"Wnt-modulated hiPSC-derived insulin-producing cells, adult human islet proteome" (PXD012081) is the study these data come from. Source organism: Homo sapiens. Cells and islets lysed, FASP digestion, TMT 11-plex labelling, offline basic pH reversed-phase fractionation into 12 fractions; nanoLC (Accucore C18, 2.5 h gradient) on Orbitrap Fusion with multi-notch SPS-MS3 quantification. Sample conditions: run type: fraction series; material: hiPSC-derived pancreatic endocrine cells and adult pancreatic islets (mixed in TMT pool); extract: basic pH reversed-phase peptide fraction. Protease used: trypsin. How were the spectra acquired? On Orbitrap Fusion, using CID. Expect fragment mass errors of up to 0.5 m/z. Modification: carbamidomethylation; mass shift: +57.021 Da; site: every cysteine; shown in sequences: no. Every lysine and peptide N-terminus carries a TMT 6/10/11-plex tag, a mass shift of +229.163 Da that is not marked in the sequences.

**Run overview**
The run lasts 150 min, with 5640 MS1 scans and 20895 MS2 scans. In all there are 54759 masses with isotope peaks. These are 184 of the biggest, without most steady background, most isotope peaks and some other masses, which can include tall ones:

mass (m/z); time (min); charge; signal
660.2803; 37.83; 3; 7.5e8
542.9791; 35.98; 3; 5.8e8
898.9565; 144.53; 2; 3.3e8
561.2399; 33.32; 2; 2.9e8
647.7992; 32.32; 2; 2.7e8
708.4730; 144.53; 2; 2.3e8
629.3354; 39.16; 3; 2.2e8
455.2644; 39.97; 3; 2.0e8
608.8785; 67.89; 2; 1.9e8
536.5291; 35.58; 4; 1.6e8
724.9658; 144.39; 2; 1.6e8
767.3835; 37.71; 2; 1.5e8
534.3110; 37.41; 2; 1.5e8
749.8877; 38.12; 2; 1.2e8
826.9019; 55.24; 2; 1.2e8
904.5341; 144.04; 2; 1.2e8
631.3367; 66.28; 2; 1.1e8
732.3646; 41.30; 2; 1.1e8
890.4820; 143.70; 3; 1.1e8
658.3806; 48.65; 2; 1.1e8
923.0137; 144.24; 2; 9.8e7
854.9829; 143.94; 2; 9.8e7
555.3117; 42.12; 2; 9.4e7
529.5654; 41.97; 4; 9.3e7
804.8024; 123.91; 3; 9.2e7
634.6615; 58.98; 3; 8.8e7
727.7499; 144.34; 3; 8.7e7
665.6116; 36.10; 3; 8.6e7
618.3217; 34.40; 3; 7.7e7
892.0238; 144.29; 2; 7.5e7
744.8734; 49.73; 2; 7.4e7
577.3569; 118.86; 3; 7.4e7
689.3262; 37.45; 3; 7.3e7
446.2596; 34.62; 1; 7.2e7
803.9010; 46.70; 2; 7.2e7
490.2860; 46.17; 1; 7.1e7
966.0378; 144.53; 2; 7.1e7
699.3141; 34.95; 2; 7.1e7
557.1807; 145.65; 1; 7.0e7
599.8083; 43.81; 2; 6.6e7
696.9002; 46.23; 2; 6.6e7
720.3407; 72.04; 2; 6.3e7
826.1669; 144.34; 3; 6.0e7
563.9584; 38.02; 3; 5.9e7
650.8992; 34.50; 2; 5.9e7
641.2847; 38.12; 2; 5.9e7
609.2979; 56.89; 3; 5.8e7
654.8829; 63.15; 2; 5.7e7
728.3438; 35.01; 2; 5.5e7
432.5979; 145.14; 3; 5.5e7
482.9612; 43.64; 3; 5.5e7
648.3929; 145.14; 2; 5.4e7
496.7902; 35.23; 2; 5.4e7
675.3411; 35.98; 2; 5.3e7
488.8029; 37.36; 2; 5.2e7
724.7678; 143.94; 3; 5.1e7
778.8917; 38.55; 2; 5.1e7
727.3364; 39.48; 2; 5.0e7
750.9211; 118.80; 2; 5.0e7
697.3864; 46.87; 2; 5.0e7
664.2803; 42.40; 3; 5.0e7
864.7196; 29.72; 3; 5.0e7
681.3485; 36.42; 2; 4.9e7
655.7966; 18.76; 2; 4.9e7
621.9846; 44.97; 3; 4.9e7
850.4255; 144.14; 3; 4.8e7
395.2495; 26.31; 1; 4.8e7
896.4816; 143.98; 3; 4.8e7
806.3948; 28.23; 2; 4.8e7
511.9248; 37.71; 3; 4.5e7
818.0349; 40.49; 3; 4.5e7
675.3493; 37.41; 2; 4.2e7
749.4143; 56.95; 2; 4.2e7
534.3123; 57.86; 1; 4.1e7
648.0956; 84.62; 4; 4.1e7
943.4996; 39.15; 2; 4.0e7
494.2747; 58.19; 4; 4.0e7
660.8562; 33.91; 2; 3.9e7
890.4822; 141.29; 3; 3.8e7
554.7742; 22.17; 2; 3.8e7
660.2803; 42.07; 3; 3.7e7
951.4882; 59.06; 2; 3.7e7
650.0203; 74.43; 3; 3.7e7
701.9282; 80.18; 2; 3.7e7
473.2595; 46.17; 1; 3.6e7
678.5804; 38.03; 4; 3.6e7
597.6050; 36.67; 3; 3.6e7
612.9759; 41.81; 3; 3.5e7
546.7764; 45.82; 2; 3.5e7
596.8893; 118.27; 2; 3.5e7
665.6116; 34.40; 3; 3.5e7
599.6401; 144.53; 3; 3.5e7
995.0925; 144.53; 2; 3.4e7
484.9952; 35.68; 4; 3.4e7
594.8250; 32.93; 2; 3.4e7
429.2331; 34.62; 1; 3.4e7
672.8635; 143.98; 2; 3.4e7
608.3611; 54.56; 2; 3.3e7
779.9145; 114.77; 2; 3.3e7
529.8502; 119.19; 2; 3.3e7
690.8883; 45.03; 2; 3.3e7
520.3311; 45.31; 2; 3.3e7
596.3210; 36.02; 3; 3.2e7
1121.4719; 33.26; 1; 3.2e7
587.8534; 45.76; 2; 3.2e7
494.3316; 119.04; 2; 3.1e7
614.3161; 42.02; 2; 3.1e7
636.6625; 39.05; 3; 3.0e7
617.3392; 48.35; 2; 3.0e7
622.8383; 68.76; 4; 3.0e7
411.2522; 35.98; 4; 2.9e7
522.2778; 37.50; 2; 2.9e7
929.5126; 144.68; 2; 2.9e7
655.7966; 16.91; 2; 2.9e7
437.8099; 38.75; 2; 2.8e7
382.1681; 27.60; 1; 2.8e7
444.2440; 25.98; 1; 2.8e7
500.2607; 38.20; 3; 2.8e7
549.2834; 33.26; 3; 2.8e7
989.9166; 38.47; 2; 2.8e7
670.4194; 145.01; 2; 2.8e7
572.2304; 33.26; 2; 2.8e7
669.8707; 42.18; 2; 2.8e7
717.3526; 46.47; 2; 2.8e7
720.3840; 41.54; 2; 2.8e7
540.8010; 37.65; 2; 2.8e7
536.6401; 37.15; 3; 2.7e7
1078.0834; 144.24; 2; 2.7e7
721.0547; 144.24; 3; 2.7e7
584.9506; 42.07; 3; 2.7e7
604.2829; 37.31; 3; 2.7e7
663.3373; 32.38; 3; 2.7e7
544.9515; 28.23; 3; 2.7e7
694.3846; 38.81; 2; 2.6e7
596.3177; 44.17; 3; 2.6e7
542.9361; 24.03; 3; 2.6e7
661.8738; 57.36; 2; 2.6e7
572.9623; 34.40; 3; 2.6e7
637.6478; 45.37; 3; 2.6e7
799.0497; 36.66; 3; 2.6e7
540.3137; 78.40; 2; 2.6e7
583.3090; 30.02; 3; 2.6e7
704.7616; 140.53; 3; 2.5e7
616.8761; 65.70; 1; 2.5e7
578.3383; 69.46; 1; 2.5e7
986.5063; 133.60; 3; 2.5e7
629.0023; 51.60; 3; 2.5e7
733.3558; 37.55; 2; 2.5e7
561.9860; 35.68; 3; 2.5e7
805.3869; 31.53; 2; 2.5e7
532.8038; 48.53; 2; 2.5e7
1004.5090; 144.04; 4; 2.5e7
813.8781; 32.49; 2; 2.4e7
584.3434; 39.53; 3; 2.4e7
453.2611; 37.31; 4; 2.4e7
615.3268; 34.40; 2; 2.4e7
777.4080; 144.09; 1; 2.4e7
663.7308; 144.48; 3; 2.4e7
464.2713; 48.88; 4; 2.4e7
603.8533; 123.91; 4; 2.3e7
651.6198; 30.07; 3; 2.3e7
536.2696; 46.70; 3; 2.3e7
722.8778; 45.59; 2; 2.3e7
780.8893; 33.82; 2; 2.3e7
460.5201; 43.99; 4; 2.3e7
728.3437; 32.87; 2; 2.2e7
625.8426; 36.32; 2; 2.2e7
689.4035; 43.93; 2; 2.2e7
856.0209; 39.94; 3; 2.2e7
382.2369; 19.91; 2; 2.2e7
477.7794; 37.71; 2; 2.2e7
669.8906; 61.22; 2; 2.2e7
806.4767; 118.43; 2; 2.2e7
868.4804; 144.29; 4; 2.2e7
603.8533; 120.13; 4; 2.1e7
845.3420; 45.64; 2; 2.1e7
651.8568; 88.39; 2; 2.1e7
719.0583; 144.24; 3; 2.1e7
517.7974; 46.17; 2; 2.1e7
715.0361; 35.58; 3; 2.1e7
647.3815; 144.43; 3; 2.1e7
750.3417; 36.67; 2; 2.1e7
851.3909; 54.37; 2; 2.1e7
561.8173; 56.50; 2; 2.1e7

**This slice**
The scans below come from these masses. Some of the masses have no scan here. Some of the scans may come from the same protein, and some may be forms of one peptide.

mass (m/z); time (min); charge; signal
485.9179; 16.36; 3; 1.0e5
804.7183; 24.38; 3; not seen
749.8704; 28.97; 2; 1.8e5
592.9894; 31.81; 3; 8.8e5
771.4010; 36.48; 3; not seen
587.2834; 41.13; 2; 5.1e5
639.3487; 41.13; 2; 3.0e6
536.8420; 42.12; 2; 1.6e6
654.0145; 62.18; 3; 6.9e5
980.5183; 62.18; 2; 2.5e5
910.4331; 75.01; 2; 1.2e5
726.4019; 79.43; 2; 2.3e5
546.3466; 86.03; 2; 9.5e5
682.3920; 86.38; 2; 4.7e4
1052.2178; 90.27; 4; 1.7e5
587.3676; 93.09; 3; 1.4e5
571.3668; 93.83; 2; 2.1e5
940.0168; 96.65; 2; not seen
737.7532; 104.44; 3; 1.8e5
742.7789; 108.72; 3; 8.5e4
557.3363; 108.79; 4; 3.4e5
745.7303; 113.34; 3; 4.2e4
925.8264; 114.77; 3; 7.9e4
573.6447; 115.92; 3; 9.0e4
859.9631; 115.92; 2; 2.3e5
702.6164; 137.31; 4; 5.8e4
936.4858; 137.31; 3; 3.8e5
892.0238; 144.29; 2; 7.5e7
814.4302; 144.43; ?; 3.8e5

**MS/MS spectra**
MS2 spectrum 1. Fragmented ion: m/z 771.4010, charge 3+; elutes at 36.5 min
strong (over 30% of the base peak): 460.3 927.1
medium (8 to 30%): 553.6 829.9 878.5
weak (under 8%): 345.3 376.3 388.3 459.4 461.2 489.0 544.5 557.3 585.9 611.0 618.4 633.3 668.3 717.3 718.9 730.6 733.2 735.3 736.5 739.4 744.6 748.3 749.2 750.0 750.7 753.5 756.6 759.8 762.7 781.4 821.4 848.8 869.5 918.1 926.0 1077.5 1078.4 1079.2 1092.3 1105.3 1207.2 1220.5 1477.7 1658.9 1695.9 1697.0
Peptide matches:
* DDPPPPEDDENKEK [very high]
Protein: S-phase kinase-associated protein 1 (SKP1, P63208)
Identified fragments: b1 at 345.3 | y1 at 376.3 | b2 at 460.3 | b2 M+1 at 461.2 | y5++ or y10+++ at 553.6 | y6++ at 611.0 | y7++ at 668.3 | y8++ at 733.2 | y10++ at 829.9 | y11++ at 878.5 | y12-H2O++ at 918.1 | y12++ at 927.1 | y10 at 1658.9

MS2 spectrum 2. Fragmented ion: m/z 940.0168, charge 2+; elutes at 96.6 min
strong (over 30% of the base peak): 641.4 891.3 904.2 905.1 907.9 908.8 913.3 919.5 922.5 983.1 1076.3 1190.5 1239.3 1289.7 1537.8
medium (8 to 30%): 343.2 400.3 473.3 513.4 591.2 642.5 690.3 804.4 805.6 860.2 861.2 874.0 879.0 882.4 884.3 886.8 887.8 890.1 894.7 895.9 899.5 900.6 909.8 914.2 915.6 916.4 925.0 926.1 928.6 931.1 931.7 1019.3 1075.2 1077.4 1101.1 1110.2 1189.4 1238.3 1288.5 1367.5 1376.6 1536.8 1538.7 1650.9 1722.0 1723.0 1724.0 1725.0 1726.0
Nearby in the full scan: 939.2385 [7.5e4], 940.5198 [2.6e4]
Peptide matches:
* LGLQYSQGLVSGSNAR [very high]
Protein: Isoform 2 of Translation initiation factor eIF2B subunit delta (EIF2B4, Q9UI10-2) (or a close relative)
Identified fragments: b1 at 343.2 | b2 at 400.3 | b3 at 513.4 | y6 at 591.2 | b4 at 641.4 | b4 M+1 at 642.5 | y7 at 690.3 | b5 at 804.4 | y9 at 860.2 | b6 at 891.3 | precursor-H2O++ at 931.1 | b7 at 1019.3 | y11 at 1075.2 | b8 at 1076.3 | b8 M+1 at 1077.4 | b9 at 1189.4 | y12 at 1238.3 | b10 at 1288.5 | y15 at 1536.8

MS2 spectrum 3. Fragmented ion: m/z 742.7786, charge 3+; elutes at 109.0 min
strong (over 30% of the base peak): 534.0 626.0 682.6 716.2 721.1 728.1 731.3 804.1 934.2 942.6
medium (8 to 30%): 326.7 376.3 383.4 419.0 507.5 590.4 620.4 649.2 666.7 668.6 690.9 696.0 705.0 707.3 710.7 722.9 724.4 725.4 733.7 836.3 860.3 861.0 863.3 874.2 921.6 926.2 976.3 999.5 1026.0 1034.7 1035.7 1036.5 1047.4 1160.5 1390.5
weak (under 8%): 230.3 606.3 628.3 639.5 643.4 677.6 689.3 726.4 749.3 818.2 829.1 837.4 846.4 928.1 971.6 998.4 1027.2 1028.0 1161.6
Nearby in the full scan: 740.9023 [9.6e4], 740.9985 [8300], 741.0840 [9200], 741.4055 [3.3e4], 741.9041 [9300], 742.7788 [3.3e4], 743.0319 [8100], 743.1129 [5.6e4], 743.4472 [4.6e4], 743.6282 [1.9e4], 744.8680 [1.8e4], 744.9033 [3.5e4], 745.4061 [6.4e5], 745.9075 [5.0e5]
Peptide matches:
* LHKNDIAINELMK [very high]
Protein: 26S proteasome non-ATPase regulatory subunit 7 (PSMD7, P51665)
Identified fragments: y1 at 376.3 | y2 at 507.5 | b5++ at 534.0 | b6++ at 590.4 | y3 at 620.4 | b7++ at 626.0 | b8++ at 682.6 | y4 at 749.3 | b10++ at 804.1 | y5-NH3 at 846.4 | y5 at 863.3 | y11++ at 874.2 | b12++ at 926.2 | y12++ at 942.6

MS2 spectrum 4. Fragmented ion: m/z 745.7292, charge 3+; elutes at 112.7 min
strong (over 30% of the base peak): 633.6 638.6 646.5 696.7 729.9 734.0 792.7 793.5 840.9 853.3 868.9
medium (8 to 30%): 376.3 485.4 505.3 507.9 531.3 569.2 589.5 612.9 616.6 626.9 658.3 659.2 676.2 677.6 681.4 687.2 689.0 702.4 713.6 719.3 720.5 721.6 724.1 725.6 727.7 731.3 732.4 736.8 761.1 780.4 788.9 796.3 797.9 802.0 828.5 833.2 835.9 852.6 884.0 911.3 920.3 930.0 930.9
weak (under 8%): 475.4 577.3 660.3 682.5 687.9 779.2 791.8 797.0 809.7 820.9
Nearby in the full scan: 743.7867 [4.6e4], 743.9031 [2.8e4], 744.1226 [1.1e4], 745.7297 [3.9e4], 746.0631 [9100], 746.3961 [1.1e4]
Peptide matches:
* GVVPVVMDCESTVQEK [high]
Protein: Condensin-2 complex subunit D3 (NCAPD3, P42695)
Identified fragments: y1 at 376.3 | b3 at 485.4 | y2 at 505.3 | y3 at 633.6 | b10++ at 658.3 | b5 at 681.4 | b5 M+1 at 682.5 | b6 at 780.4 | b13++ at 802.0

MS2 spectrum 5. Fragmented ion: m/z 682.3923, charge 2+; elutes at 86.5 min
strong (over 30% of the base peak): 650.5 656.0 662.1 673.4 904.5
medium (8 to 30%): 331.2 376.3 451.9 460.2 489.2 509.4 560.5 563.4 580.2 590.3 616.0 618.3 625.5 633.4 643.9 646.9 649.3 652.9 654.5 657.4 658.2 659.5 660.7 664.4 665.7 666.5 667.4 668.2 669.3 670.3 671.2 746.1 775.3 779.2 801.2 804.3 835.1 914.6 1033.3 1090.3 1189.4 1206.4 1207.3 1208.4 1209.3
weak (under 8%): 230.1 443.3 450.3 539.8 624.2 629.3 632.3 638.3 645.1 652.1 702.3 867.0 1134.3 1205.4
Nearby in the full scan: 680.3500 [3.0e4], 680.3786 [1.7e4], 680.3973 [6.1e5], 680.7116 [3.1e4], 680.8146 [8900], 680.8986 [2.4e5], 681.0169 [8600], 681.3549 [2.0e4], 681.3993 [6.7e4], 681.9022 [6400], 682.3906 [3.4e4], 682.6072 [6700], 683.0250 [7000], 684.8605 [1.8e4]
Peptide matches:
* GYIVLEEGVR [very high]
Protein: Adhesion G-protein coupled receptor V1 (ADGRV1, Q8WXG9)
Identified fragments: y3 at 331.2 | y4-NH3 at 443.3 | b2 at 450.3 | y4 at 460.2 | b3 at 563.4 | b4 at 662.1 | precursor-H2O++ at 673.4 | y6 at 702.3 | b5 at 775.3 | y7 at 801.2 | b6 at 904.5 | y8 at 914.6 | b7 at 1033.3

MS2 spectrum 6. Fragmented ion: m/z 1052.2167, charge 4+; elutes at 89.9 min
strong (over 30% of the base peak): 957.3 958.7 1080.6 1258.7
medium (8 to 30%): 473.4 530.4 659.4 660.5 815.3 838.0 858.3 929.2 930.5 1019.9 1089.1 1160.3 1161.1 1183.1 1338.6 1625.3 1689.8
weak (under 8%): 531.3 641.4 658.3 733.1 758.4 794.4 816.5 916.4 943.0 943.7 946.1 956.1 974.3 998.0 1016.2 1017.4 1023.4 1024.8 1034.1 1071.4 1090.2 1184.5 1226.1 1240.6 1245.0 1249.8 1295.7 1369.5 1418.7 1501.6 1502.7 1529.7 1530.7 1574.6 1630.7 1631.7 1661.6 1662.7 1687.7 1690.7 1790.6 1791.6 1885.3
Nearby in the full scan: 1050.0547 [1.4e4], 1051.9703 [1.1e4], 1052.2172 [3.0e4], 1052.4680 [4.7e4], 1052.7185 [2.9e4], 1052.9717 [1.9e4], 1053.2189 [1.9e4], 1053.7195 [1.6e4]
Peptide matches:
* NCPGAEVPEGECCPVCPDGSESPTDQETTGVEGPK with an M+1 precursor [high]
Protein: Collagen alpha-1(I) chain (COL1A1, P02452)
Identified fragments: y2 at 473.4 | y3 at 530.4 | y3 M+1 at 531.3 | b4 at 658.3 | y4 at 659.4 | y4 M+1 at 660.5 | y5 at 758.4 | y13++ at 794.4 | y6 at 815.3 | y6 M+1 at 816.5 | y14++ at 838.0 | b6 at 858.3 | y7 at 916.4 | y16++ at 946.1 | b7 at 957.3 | y17++ at 974.3 | y19++ at 1080.6 | y20++ at 1160.3 | b10 at 1240.6 | y22++ at 1258.7 | y23++ at 1338.6 | b11 at 1369.5 | y24++ at 1418.7 | a12 at 1501.6 | b12 at 1529.7 | b12 M+1 at 1530.7 | a13 at 1661.6 | b13 at 1689.8 | b13 M+1 at 1690.7

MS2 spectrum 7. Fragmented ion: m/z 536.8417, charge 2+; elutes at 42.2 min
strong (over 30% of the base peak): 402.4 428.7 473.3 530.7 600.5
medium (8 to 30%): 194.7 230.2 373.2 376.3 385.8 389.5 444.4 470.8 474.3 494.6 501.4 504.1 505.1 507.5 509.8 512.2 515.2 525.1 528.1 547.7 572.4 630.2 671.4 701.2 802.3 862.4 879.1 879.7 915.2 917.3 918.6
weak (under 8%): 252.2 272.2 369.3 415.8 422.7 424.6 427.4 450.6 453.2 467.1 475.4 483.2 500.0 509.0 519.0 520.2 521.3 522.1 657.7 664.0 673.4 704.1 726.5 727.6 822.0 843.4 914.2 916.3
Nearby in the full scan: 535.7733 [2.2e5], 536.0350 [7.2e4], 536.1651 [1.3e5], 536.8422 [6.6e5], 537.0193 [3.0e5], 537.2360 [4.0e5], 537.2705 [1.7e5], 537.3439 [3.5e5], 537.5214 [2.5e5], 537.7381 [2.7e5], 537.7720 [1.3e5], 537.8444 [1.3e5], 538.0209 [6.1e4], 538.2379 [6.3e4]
Peptide matches: none found

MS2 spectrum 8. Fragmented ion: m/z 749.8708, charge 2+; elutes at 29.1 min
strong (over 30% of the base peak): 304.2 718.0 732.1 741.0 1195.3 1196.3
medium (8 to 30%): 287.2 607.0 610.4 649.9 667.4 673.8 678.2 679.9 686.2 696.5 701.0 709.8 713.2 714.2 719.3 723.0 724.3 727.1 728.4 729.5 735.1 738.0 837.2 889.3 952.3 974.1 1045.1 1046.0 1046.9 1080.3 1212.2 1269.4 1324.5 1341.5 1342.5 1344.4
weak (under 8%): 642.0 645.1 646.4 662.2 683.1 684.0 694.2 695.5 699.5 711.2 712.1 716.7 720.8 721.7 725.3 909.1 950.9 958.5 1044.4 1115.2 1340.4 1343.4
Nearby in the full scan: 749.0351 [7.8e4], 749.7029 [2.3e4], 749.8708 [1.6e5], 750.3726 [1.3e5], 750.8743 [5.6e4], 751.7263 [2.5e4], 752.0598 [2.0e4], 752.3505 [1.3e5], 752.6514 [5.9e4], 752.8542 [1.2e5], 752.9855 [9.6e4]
Peptide matches:
* GPPEGGLNEDER [very high]
Protein: Tyrosine-protein kinase ABL1 (ABL1, P00519)
Identified fragments: b1 at 287.2 | y2 at 304.2 | y11++ at 607.0 | b4 at 610.4 | y5-NH3 at 645.1 | y5 at 662.2 | b5 at 667.4 | b6 at 724.3 | precursor-H2O++ at 741.0 | b7 at 837.2 | y8 at 889.3 | b9 at 1080.3 | y10 at 1115.2 | b10 at 1195.3 | b10 M+1 at 1196.3 | y11 at 1212.2 | b11 at 1324.5

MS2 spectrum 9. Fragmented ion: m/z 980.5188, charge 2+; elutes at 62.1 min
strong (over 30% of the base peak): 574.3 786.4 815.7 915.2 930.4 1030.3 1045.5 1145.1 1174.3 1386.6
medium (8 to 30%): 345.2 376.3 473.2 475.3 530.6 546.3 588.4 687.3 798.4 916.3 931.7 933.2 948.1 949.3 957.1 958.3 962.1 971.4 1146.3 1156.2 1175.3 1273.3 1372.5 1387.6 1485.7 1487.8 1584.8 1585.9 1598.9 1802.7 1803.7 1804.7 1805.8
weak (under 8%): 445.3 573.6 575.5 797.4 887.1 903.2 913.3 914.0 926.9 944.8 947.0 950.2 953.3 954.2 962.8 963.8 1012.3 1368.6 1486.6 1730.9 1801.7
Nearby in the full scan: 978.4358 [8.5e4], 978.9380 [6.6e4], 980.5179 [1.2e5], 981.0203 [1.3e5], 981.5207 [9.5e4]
Peptide matches:
* DQTPDEN[+0.9840]DQVIVK [very high]
Protein: Insulin-like growth factor 2 mRNA-binding protein 1 (IGF2BP1, Q9NZI8)
Identified fragments: b1 at 345.2 | y1 at 376.3 | a2 at 445.3 | b2 at 473.2 | y2 at 475.3 | a3 at 546.3 | b3 at 574.3 | y3 at 588.4 | y4 at 687.3 | b5 at 786.4 | y5-H2O at 797.4 | y5-NH3 at 798.4 | y5 at 815.7 | b6 at 915.2 | b6 M+1 at 916.3 | y6 at 930.4 | precursor-H2O++ at 971.4 | b7-H2O at 1012.3 | b7 at 1030.3 | y7 at 1045.5 | y8 at 1174.3 | y8 M+1 at 1175.3 | b9 at 1273.3 | y10-H2O at 1368.6 | b10 at 1372.5 | y10 at 1386.6 | y10 M+1 at 1387.6 | b11 at 1485.7 | b11 M+1 at 1486.6 | y11 at 1487.8 | b12 at 1584.8 | b12 M+1 at 1585.9 | y12-NH3 at 1598.9

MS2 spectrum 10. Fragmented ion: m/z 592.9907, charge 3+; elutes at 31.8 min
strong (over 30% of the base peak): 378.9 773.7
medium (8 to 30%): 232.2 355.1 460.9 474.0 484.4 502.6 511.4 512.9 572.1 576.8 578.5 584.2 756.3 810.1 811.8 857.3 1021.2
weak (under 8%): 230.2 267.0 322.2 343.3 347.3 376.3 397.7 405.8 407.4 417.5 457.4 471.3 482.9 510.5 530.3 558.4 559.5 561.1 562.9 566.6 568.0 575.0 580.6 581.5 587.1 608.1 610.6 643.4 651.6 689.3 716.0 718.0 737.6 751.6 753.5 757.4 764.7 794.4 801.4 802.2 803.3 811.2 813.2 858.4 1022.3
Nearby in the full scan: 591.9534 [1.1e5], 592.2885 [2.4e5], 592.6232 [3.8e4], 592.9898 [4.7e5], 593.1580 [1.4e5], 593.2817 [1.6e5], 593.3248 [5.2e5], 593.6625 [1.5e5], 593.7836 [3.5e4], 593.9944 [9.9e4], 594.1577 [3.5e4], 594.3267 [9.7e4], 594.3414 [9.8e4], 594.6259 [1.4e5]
Peptide matches:
* GPSGPQGPGGP[+15.9949]P[+15.9949]GPK [moderate]
Protein: Collagen alpha-1(I) chain (COL1A1, P02452), if the peptide is right
Identified fragments: y1 at 376.3 | y5++ at 378.9 | b3 at 471.3 | y8++ at 484.4 | b10-H2O++ or b10-NH3++ at 502.6 | b10++ at 511.4 | y9++ at 512.9 | y3 at 530.3 | y10++ at 576.8 | y4 at 643.4 | y5 at 756.3 | y5 M+1 at 757.4 | b7 at 810.1 | b7 M+1 at 811.2 | y6 at 813.2 | b10 at 1021.2 | b10 M+1 at 1022.3

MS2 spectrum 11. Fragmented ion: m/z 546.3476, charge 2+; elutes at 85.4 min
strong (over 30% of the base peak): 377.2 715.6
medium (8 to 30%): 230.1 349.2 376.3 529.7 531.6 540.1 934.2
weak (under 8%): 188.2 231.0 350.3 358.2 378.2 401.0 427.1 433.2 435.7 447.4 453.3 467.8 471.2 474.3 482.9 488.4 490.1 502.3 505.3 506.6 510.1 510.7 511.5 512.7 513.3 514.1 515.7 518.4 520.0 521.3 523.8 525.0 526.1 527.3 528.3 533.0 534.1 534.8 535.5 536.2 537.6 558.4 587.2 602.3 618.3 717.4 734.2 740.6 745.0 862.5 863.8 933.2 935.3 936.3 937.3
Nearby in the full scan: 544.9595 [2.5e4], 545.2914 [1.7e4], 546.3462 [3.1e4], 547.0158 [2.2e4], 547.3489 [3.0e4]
Peptide matches: unassigned

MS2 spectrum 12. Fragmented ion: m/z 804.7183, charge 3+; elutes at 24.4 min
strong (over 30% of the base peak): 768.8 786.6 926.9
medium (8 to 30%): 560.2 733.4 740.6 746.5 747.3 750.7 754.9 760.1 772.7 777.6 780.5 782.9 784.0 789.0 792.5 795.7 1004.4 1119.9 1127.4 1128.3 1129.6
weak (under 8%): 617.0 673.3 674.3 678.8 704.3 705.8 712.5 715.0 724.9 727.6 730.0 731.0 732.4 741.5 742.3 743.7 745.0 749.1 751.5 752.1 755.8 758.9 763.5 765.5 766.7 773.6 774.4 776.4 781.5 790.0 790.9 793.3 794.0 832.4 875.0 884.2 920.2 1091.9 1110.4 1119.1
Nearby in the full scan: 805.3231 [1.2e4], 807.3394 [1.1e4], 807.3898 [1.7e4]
Peptide matches:
* TNDGEEKMEGNSQETER [very high]
Protein: snRNA-activating protein complex subunit 1 (SNAPC1, Q16533)
Identified fragments: b3 at 560.2 | y14++ at 926.9 | b14++ at 1004.4 | b16++ at 1119.9

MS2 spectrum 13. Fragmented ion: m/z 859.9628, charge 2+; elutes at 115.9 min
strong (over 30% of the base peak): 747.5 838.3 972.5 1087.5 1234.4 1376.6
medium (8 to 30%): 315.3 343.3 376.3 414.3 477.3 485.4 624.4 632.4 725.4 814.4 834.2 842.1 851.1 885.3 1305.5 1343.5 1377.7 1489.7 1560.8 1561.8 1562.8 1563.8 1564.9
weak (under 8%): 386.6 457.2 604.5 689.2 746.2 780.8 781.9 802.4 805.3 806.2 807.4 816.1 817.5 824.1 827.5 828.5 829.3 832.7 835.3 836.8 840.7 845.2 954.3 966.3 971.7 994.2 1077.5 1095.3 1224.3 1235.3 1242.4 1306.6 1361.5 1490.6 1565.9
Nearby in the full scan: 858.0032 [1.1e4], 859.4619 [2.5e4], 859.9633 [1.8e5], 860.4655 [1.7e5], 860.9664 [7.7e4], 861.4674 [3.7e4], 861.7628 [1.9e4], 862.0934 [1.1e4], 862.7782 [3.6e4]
Peptide matches:
* IAAFDSCTFTK [very high]
Protein: BCAS3 microtubule associated cell migration factor (BCAS3, Q9H6U6)
Identified fragments: a1 at 315.3 | b1 at 343.3 | y1 at 376.3 | b2 at 414.3 | y2 at 477.3 | b3 at 485.4 | a4 at 604.5 | y3 at 624.4 | b4 at 632.4 | y4 at 725.4 | b5 at 747.5 | b6 at 834.2 | b6 M+1 at 835.3 | precursor-H2O++ at 851.1 | y5 at 885.3 | y6 at 972.5 | b8-H2O at 1077.5 | y7 at 1087.5 | y8 at 1234.4 | y8 M+1 at 1235.3 | b9 at 1242.4 | y9 at 1305.5 | y9 M+1 at 1306.6 | b10 at 1343.5 | y10 at 1376.6 | y10 M+1 at 1377.7

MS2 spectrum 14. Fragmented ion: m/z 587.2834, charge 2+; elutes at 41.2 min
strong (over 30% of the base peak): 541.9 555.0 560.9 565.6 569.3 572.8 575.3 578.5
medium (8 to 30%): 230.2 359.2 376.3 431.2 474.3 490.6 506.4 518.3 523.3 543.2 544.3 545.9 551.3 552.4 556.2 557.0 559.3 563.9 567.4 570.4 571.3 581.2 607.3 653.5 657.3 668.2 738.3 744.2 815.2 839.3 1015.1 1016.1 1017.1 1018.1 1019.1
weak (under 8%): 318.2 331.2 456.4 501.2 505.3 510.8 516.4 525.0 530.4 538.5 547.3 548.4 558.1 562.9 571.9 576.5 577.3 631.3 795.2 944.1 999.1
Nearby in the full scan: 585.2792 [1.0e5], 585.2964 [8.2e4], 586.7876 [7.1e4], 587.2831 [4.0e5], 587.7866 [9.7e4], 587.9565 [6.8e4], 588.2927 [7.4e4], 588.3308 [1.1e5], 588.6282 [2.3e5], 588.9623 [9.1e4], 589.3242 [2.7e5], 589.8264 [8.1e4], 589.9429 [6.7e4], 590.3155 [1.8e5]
Peptide matches:
* EFTMTCR [very high]
Protein: RISC-loading complex subunit TARBP2 (TARBP2, Q15633)
Identified fragments: y2-NH3 at 318.2 | a1 at 331.2 | b1 at 359.2 | b2 at 506.4 | y4 at 567.4 | precursor-H2O++ at 578.5 | b3 at 607.3 | y5 at 668.2 | b4 at 738.3 | y6 at 815.2 | b5 at 839.3

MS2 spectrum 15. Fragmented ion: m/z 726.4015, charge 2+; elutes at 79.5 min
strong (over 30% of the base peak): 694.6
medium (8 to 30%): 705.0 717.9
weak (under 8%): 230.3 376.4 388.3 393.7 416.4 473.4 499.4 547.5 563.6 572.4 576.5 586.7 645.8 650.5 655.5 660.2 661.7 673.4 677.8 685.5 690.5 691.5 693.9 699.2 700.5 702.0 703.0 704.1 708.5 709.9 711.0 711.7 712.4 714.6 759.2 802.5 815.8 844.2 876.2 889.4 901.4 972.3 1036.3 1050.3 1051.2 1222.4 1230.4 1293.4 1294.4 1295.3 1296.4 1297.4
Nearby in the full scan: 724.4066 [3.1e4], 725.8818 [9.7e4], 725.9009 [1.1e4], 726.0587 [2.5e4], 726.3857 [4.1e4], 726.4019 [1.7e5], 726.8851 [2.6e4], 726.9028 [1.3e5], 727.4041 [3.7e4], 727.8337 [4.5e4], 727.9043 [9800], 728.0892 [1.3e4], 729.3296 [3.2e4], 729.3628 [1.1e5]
Peptide matches:
* WM[+15.9949]SPESLK [very high]
Protein: Insulin-like growth factor 1 receptor (IGF1R, P08069)
Identified fragments: y1 at 376.4 | y3 at 576.5 | y5 at 802.5 | y6 at 889.4

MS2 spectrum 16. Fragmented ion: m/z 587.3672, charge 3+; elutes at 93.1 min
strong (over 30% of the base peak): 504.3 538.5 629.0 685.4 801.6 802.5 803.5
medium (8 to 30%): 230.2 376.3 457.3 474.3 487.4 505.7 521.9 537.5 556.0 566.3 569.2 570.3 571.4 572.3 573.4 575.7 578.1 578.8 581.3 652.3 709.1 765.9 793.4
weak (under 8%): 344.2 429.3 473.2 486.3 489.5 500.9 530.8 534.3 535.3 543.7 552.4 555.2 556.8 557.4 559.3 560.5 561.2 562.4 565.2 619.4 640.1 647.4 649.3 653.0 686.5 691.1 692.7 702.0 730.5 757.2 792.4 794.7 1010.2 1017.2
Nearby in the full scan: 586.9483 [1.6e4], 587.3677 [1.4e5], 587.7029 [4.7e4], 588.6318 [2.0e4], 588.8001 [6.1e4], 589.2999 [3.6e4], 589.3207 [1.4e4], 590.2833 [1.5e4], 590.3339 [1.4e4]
Peptide matches:
* NILDKVDQK [very high]
Protein: Rap guanine nucleotide exchange factor 1 (RAPGEF1, Q13905)
Identified fragments: b1 at 344.2 | y1 at 376.3 | a2 at 429.3 | b2 at 457.3 | y2-H2O at 486.3 | y2 at 504.3 | b5++ at 521.9 | y5++ at 538.5 | b3-H2O at 552.4 | b3 at 570.3 | b6++ at 571.4 | precursor-H2O+++ at 581.3 | y3 at 619.4 | b7++ at 629.0 | y7++ at 652.3 | b4 at 685.4 | b4 M+1 at 686.5 | y8++ at 709.1

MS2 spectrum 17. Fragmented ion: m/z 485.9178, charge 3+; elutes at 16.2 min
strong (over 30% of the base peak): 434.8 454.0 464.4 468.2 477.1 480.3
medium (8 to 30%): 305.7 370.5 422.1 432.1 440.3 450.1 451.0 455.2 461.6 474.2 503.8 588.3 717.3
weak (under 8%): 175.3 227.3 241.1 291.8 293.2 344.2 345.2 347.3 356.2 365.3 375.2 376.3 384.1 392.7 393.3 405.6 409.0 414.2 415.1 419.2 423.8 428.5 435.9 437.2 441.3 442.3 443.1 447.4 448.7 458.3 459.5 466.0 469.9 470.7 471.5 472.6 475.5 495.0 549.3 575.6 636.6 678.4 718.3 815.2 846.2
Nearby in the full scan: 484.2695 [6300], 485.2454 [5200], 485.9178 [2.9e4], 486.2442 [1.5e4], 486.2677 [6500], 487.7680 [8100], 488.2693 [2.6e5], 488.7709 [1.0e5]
Peptide matches:
* NHEEEVNSLR [very high]
Identified fragments: b3++ at 305.7 | b1 at 344.2 | b4++ at 370.5 | y3 at 375.2 | y7++ at 423.8 | b5++ at 434.8 | precursor-H2O+++ at 480.3 | y5 at 588.3 | y6 at 717.3 | y6 M+1 at 718.3

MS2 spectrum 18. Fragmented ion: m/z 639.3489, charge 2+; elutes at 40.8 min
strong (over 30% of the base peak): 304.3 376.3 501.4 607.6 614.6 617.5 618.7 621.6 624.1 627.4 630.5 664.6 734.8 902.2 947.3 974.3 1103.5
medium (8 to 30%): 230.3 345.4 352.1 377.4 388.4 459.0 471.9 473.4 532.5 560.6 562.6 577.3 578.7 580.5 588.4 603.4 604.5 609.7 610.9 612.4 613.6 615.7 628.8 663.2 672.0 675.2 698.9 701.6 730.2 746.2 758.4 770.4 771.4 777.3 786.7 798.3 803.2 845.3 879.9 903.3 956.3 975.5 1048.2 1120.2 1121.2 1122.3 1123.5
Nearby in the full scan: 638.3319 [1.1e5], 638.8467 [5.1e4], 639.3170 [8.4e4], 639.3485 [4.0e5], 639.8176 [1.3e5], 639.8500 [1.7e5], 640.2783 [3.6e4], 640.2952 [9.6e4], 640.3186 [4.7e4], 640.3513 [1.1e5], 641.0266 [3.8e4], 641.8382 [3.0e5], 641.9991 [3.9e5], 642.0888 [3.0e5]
Peptide matches:
* TGLLSGSEER [very high]
Protein: Cytoplasmic dynein 1 heavy chain 1 (DYNC1H1, Q14204)
Identified fragments: y2 at 304.3 | b2 at 388.4 | a3 at 473.4 | b3 at 501.4 | y5 at 577.3 | b4 at 614.6 | b4 M+1 at 615.7 | precursor-H2O++ at 630.5 | y6 at 664.6 | b5 at 701.6 | b6 at 758.4 | y7 at 777.3 | y9 at 947.3 | b9 at 1103.5

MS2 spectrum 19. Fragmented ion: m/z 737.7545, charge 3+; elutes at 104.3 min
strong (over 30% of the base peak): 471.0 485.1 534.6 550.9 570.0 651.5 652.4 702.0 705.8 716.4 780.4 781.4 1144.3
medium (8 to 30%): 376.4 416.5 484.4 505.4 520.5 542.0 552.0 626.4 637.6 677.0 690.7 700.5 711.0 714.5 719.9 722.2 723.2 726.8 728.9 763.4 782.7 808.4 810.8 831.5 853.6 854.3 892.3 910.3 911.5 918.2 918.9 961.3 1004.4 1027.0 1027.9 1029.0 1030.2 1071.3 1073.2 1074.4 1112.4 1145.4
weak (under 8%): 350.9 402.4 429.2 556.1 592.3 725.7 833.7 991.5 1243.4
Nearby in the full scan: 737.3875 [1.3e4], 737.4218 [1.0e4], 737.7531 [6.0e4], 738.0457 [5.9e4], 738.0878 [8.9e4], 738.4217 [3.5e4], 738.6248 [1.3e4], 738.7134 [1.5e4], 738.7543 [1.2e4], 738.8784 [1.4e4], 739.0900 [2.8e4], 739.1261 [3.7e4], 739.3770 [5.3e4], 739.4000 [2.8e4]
Peptide matches:
* KLMHVAYEEFEK [very high]
Protein: Cytoplasmic dynein 1 heavy chain 1 (DYNC1H1, Q14204)
Identified fragments: b2++ at 350.9 | y1 at 376.4 | b3++ at 416.5 | b4++ at 485.1 | y2 at 505.4 | b5++ at 534.6 | b6++ at 570.0 | b7++ at 651.5 | y9++ at 690.7 | b2 at 700.5 | b8++ at 716.4 | y4-H2O at 763.4 | b9++ at 780.4 | b3 at 831.5 | b10++ at 854.3 | y5-H2O at 892.3 | y5 at 910.3 | y5 M+1 at 911.5 | b11++ at 918.9 | y7 at 1144.3 | y7 M+1 at 1145.4 | y8 at 1243.4

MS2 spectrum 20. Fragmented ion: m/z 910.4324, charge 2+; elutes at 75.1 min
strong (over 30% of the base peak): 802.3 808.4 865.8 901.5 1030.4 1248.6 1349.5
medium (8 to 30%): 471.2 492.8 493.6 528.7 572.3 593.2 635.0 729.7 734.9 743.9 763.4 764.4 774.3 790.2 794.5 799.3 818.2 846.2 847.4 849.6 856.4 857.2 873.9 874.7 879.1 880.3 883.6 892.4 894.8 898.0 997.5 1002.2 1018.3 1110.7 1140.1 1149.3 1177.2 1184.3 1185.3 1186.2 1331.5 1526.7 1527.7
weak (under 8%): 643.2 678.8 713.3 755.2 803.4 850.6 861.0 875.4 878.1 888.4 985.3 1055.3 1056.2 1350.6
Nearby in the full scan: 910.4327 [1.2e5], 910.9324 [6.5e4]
Peptide matches:
* VTGEADVEFATHEDA [very high]
Protein: Heterogeneous nuclear ribonucleoprotein H (HNRNPH1, P31943) (or a close relative)
Identified fragments: y4 at 471.2 | y5 at 572.3 | y6 at 643.2 | b12++ at 743.9 | a6 at 774.3 | y7 at 790.2 | b6 at 802.3 | b6 M+1 at 803.4 | b13++ at 808.4 | b14++ at 865.8 | y9 at 1018.3 | b8 at 1030.4 | b10 at 1248.6 | b11-H2O at 1331.5 | b11 at 1349.5 | b11 M+1 at 1350.6

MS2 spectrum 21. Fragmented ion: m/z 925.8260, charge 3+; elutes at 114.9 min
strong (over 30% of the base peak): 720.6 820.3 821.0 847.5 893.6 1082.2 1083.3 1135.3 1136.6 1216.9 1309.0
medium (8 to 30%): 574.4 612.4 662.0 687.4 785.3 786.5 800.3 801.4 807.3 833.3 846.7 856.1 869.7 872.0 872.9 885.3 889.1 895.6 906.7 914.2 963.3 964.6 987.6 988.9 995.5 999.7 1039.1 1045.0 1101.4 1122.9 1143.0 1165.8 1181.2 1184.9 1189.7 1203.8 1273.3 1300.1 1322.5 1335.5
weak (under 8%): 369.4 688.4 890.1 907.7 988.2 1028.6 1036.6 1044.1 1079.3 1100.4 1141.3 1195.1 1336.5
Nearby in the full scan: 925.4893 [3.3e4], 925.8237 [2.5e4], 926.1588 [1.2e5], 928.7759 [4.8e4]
Peptide matches:
* LCALLYGDAEKPAESGGSQPPR with an M+1 precursor [very high]
Protein: Glutamate decarboxylase 2 (GAD2, Q05329)
Identified fragments: b3 at 574.4 | b4 at 687.4 | b4 M+1 at 688.4 | y12++ at 720.6 | y8 at 785.3 | b5 at 800.3 | b5 M+1 at 801.4 | y14++ at 820.3 | b12++ at 895.6 | y16++ at 906.7 | y9 at 914.2 | b6 at 963.3 | y17++ at 988.2 | b14++ at 995.5 | b15++ at 1039.1 | y18++ at 1045.0 | y11 at 1082.2 | y11 M+1 at 1083.3 | y19++ at 1101.4 | b8 at 1135.3 | y20++ at 1136.6 | b19++ at 1203.8 | y21++ at 1216.9 | b10 at 1335.5 | b10 M+1 at 1336.5

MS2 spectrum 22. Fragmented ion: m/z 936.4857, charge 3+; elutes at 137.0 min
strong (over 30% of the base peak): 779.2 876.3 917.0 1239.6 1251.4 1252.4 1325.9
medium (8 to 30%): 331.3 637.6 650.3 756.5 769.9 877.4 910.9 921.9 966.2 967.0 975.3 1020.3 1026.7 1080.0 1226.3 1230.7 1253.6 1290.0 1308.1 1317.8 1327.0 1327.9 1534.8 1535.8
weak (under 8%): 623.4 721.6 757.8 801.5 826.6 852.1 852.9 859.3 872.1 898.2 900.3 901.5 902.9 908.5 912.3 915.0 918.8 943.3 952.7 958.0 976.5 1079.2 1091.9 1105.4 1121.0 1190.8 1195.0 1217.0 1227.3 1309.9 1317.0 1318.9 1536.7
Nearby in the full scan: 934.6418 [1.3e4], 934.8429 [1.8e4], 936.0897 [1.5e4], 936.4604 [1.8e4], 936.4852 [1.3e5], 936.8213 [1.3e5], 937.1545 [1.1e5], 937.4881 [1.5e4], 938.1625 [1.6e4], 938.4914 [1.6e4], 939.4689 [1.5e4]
Peptide matches:
* TPAQECKPADFEVPETFLNR [very high]
Protein: Nucleolar protein 9 (NOP9, Q86U38)
Identified fragments: b1 at 331.3 | b7++ at 637.6 | y5 at 650.3 | b10-H2O++ at 769.9 | y6 at 779.2 | y7-NH3 at 859.3 | y7 at 876.3 | y7 M+1 at 877.4 | b6-H2O at 898.2 | b12++ at 917.0 | b13++ at 967.0 | y8 at 975.3 | y8 M+1 at 976.5 | y15++ at 1026.7 | b15++ at 1080.0 | b16-H2O++ at 1121.0 | y18++ at 1190.8 | y10 at 1251.4 | y10 M+1 at 1252.4 | b19-H2O++ at 1308.1 | b19++ at 1317.0 | y13 at 1534.8 | y13 M+1 at 1535.8

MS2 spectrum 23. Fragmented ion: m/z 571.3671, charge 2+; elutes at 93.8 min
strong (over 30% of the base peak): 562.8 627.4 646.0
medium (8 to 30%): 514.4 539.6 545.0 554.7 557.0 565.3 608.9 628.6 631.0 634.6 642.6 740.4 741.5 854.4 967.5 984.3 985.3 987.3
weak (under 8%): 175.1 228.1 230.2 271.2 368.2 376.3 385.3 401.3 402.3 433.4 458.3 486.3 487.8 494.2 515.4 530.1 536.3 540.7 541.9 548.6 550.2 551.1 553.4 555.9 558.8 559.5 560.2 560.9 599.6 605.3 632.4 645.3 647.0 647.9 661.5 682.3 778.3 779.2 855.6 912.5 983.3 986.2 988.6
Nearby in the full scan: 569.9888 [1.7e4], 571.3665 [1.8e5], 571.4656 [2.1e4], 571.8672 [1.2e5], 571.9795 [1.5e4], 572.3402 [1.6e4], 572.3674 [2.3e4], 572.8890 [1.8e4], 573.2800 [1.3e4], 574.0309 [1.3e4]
Peptide matches:
* GNLLINIR [very high]
Protein: Insulin-like growth factor 1 receptor (IGF1R, P08069)
Identified fragments: y1 at 175.1 | y2-NH3 at 271.2 | b2 at 401.3 | a3 at 486.3 | b3 at 514.4 | precursor-H2O++ at 562.8 | b4 at 627.4 | b5 at 740.4 | b6 at 854.4 | b7 at 967.5

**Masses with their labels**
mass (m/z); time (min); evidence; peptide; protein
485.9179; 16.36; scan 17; NHEEEVNSLR; -
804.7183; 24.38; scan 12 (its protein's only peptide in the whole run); TNDGEEKMEGNSQETER; SNAPC1 (rests on one peptide)
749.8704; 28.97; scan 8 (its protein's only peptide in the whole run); GPPEGGLNEDER; ABL1 (rests on one peptide)
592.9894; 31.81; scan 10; GPSGPQGPGGP[+15.9949]P[+15.9949]GPK (uncertain); COL1A1, if the peptide is right
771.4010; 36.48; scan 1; DDPPPPEDDENKEK; SKP1
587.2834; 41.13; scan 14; EFTMTCR; TARBP2
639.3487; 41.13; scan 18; TGLLSGSEER; DYNC1H1
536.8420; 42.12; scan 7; unassigned; -
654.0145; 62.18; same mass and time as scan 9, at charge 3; DQTPDEN[+0.9840]DQVIVK; IGF2BP1
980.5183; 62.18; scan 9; DQTPDEN[+0.9840]DQVIVK; IGF2BP1
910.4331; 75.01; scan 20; VTGEADVEFATHEDA; HNRNPH1 (or a close relative)
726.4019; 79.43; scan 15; WM[+15.9949]SPESLK; IGF1R
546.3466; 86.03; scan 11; unassigned; -
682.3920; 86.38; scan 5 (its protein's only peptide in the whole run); GYIVLEEGVR; ADGRV1 (rests on one peptide)
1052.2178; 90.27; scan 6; NCPGAEVPEGECCPVCPDGSESPTDQETTGVEGPK with an M+1 precursor; COL1A1
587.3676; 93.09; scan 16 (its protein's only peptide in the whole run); NILDKVDQK; RAPGEF1 (rests on one peptide)
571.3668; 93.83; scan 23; GNLLINIR; IGF1R
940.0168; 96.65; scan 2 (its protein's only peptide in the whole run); LGLQYSQGLVSGSNAR; EIF2B4 (or a close relative) (rests on one peptide)
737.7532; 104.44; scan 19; KLMHVAYEEFEK; DYNC1H1
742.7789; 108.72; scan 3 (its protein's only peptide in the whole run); LHKNDIAINELMK; PSMD7 (rests on one peptide)
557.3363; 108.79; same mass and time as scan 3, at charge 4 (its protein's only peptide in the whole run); LHKNDIAINELMK; PSMD7 (rests on one peptide)
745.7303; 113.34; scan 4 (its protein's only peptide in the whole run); GVVPVVMDCESTVQEK; NCAPD3 (rests on one peptide)
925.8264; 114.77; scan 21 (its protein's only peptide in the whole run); LCALLYGDAEKPAESGGSQPPR with an M+1 precursor; GAD2 (rests on one peptide)
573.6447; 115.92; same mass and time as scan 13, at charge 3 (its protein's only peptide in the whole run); IAAFDSCTFTK; BCAS3 (rests on one peptide)
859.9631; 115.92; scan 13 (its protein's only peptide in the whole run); IAAFDSCTFTK; BCAS3 (rests on one peptide)
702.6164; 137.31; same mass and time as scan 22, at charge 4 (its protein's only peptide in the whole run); TPAQECKPADFEVPETFLNR; NOP9 (rests on one peptide)
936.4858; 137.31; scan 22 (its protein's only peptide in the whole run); TPAQECKPADFEVPETFLNR; NOP9 (rests on one peptide)
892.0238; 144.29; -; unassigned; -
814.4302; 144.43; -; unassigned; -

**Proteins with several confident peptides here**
- Scans 15 and 23: 2 peptides of Insulin-like growth factor 1 receptor (IGF1R, P08069). These scans cover residues 358-365 and 1178-1185 of its 1367 residues.
- Scans 18 and 19: 2 peptides of Cytoplasmic dynein 1 heavy chain 1 (DYNC1H1, Q14204). These scans cover residues 400-411 and 1309-1318 of its 4646 residues.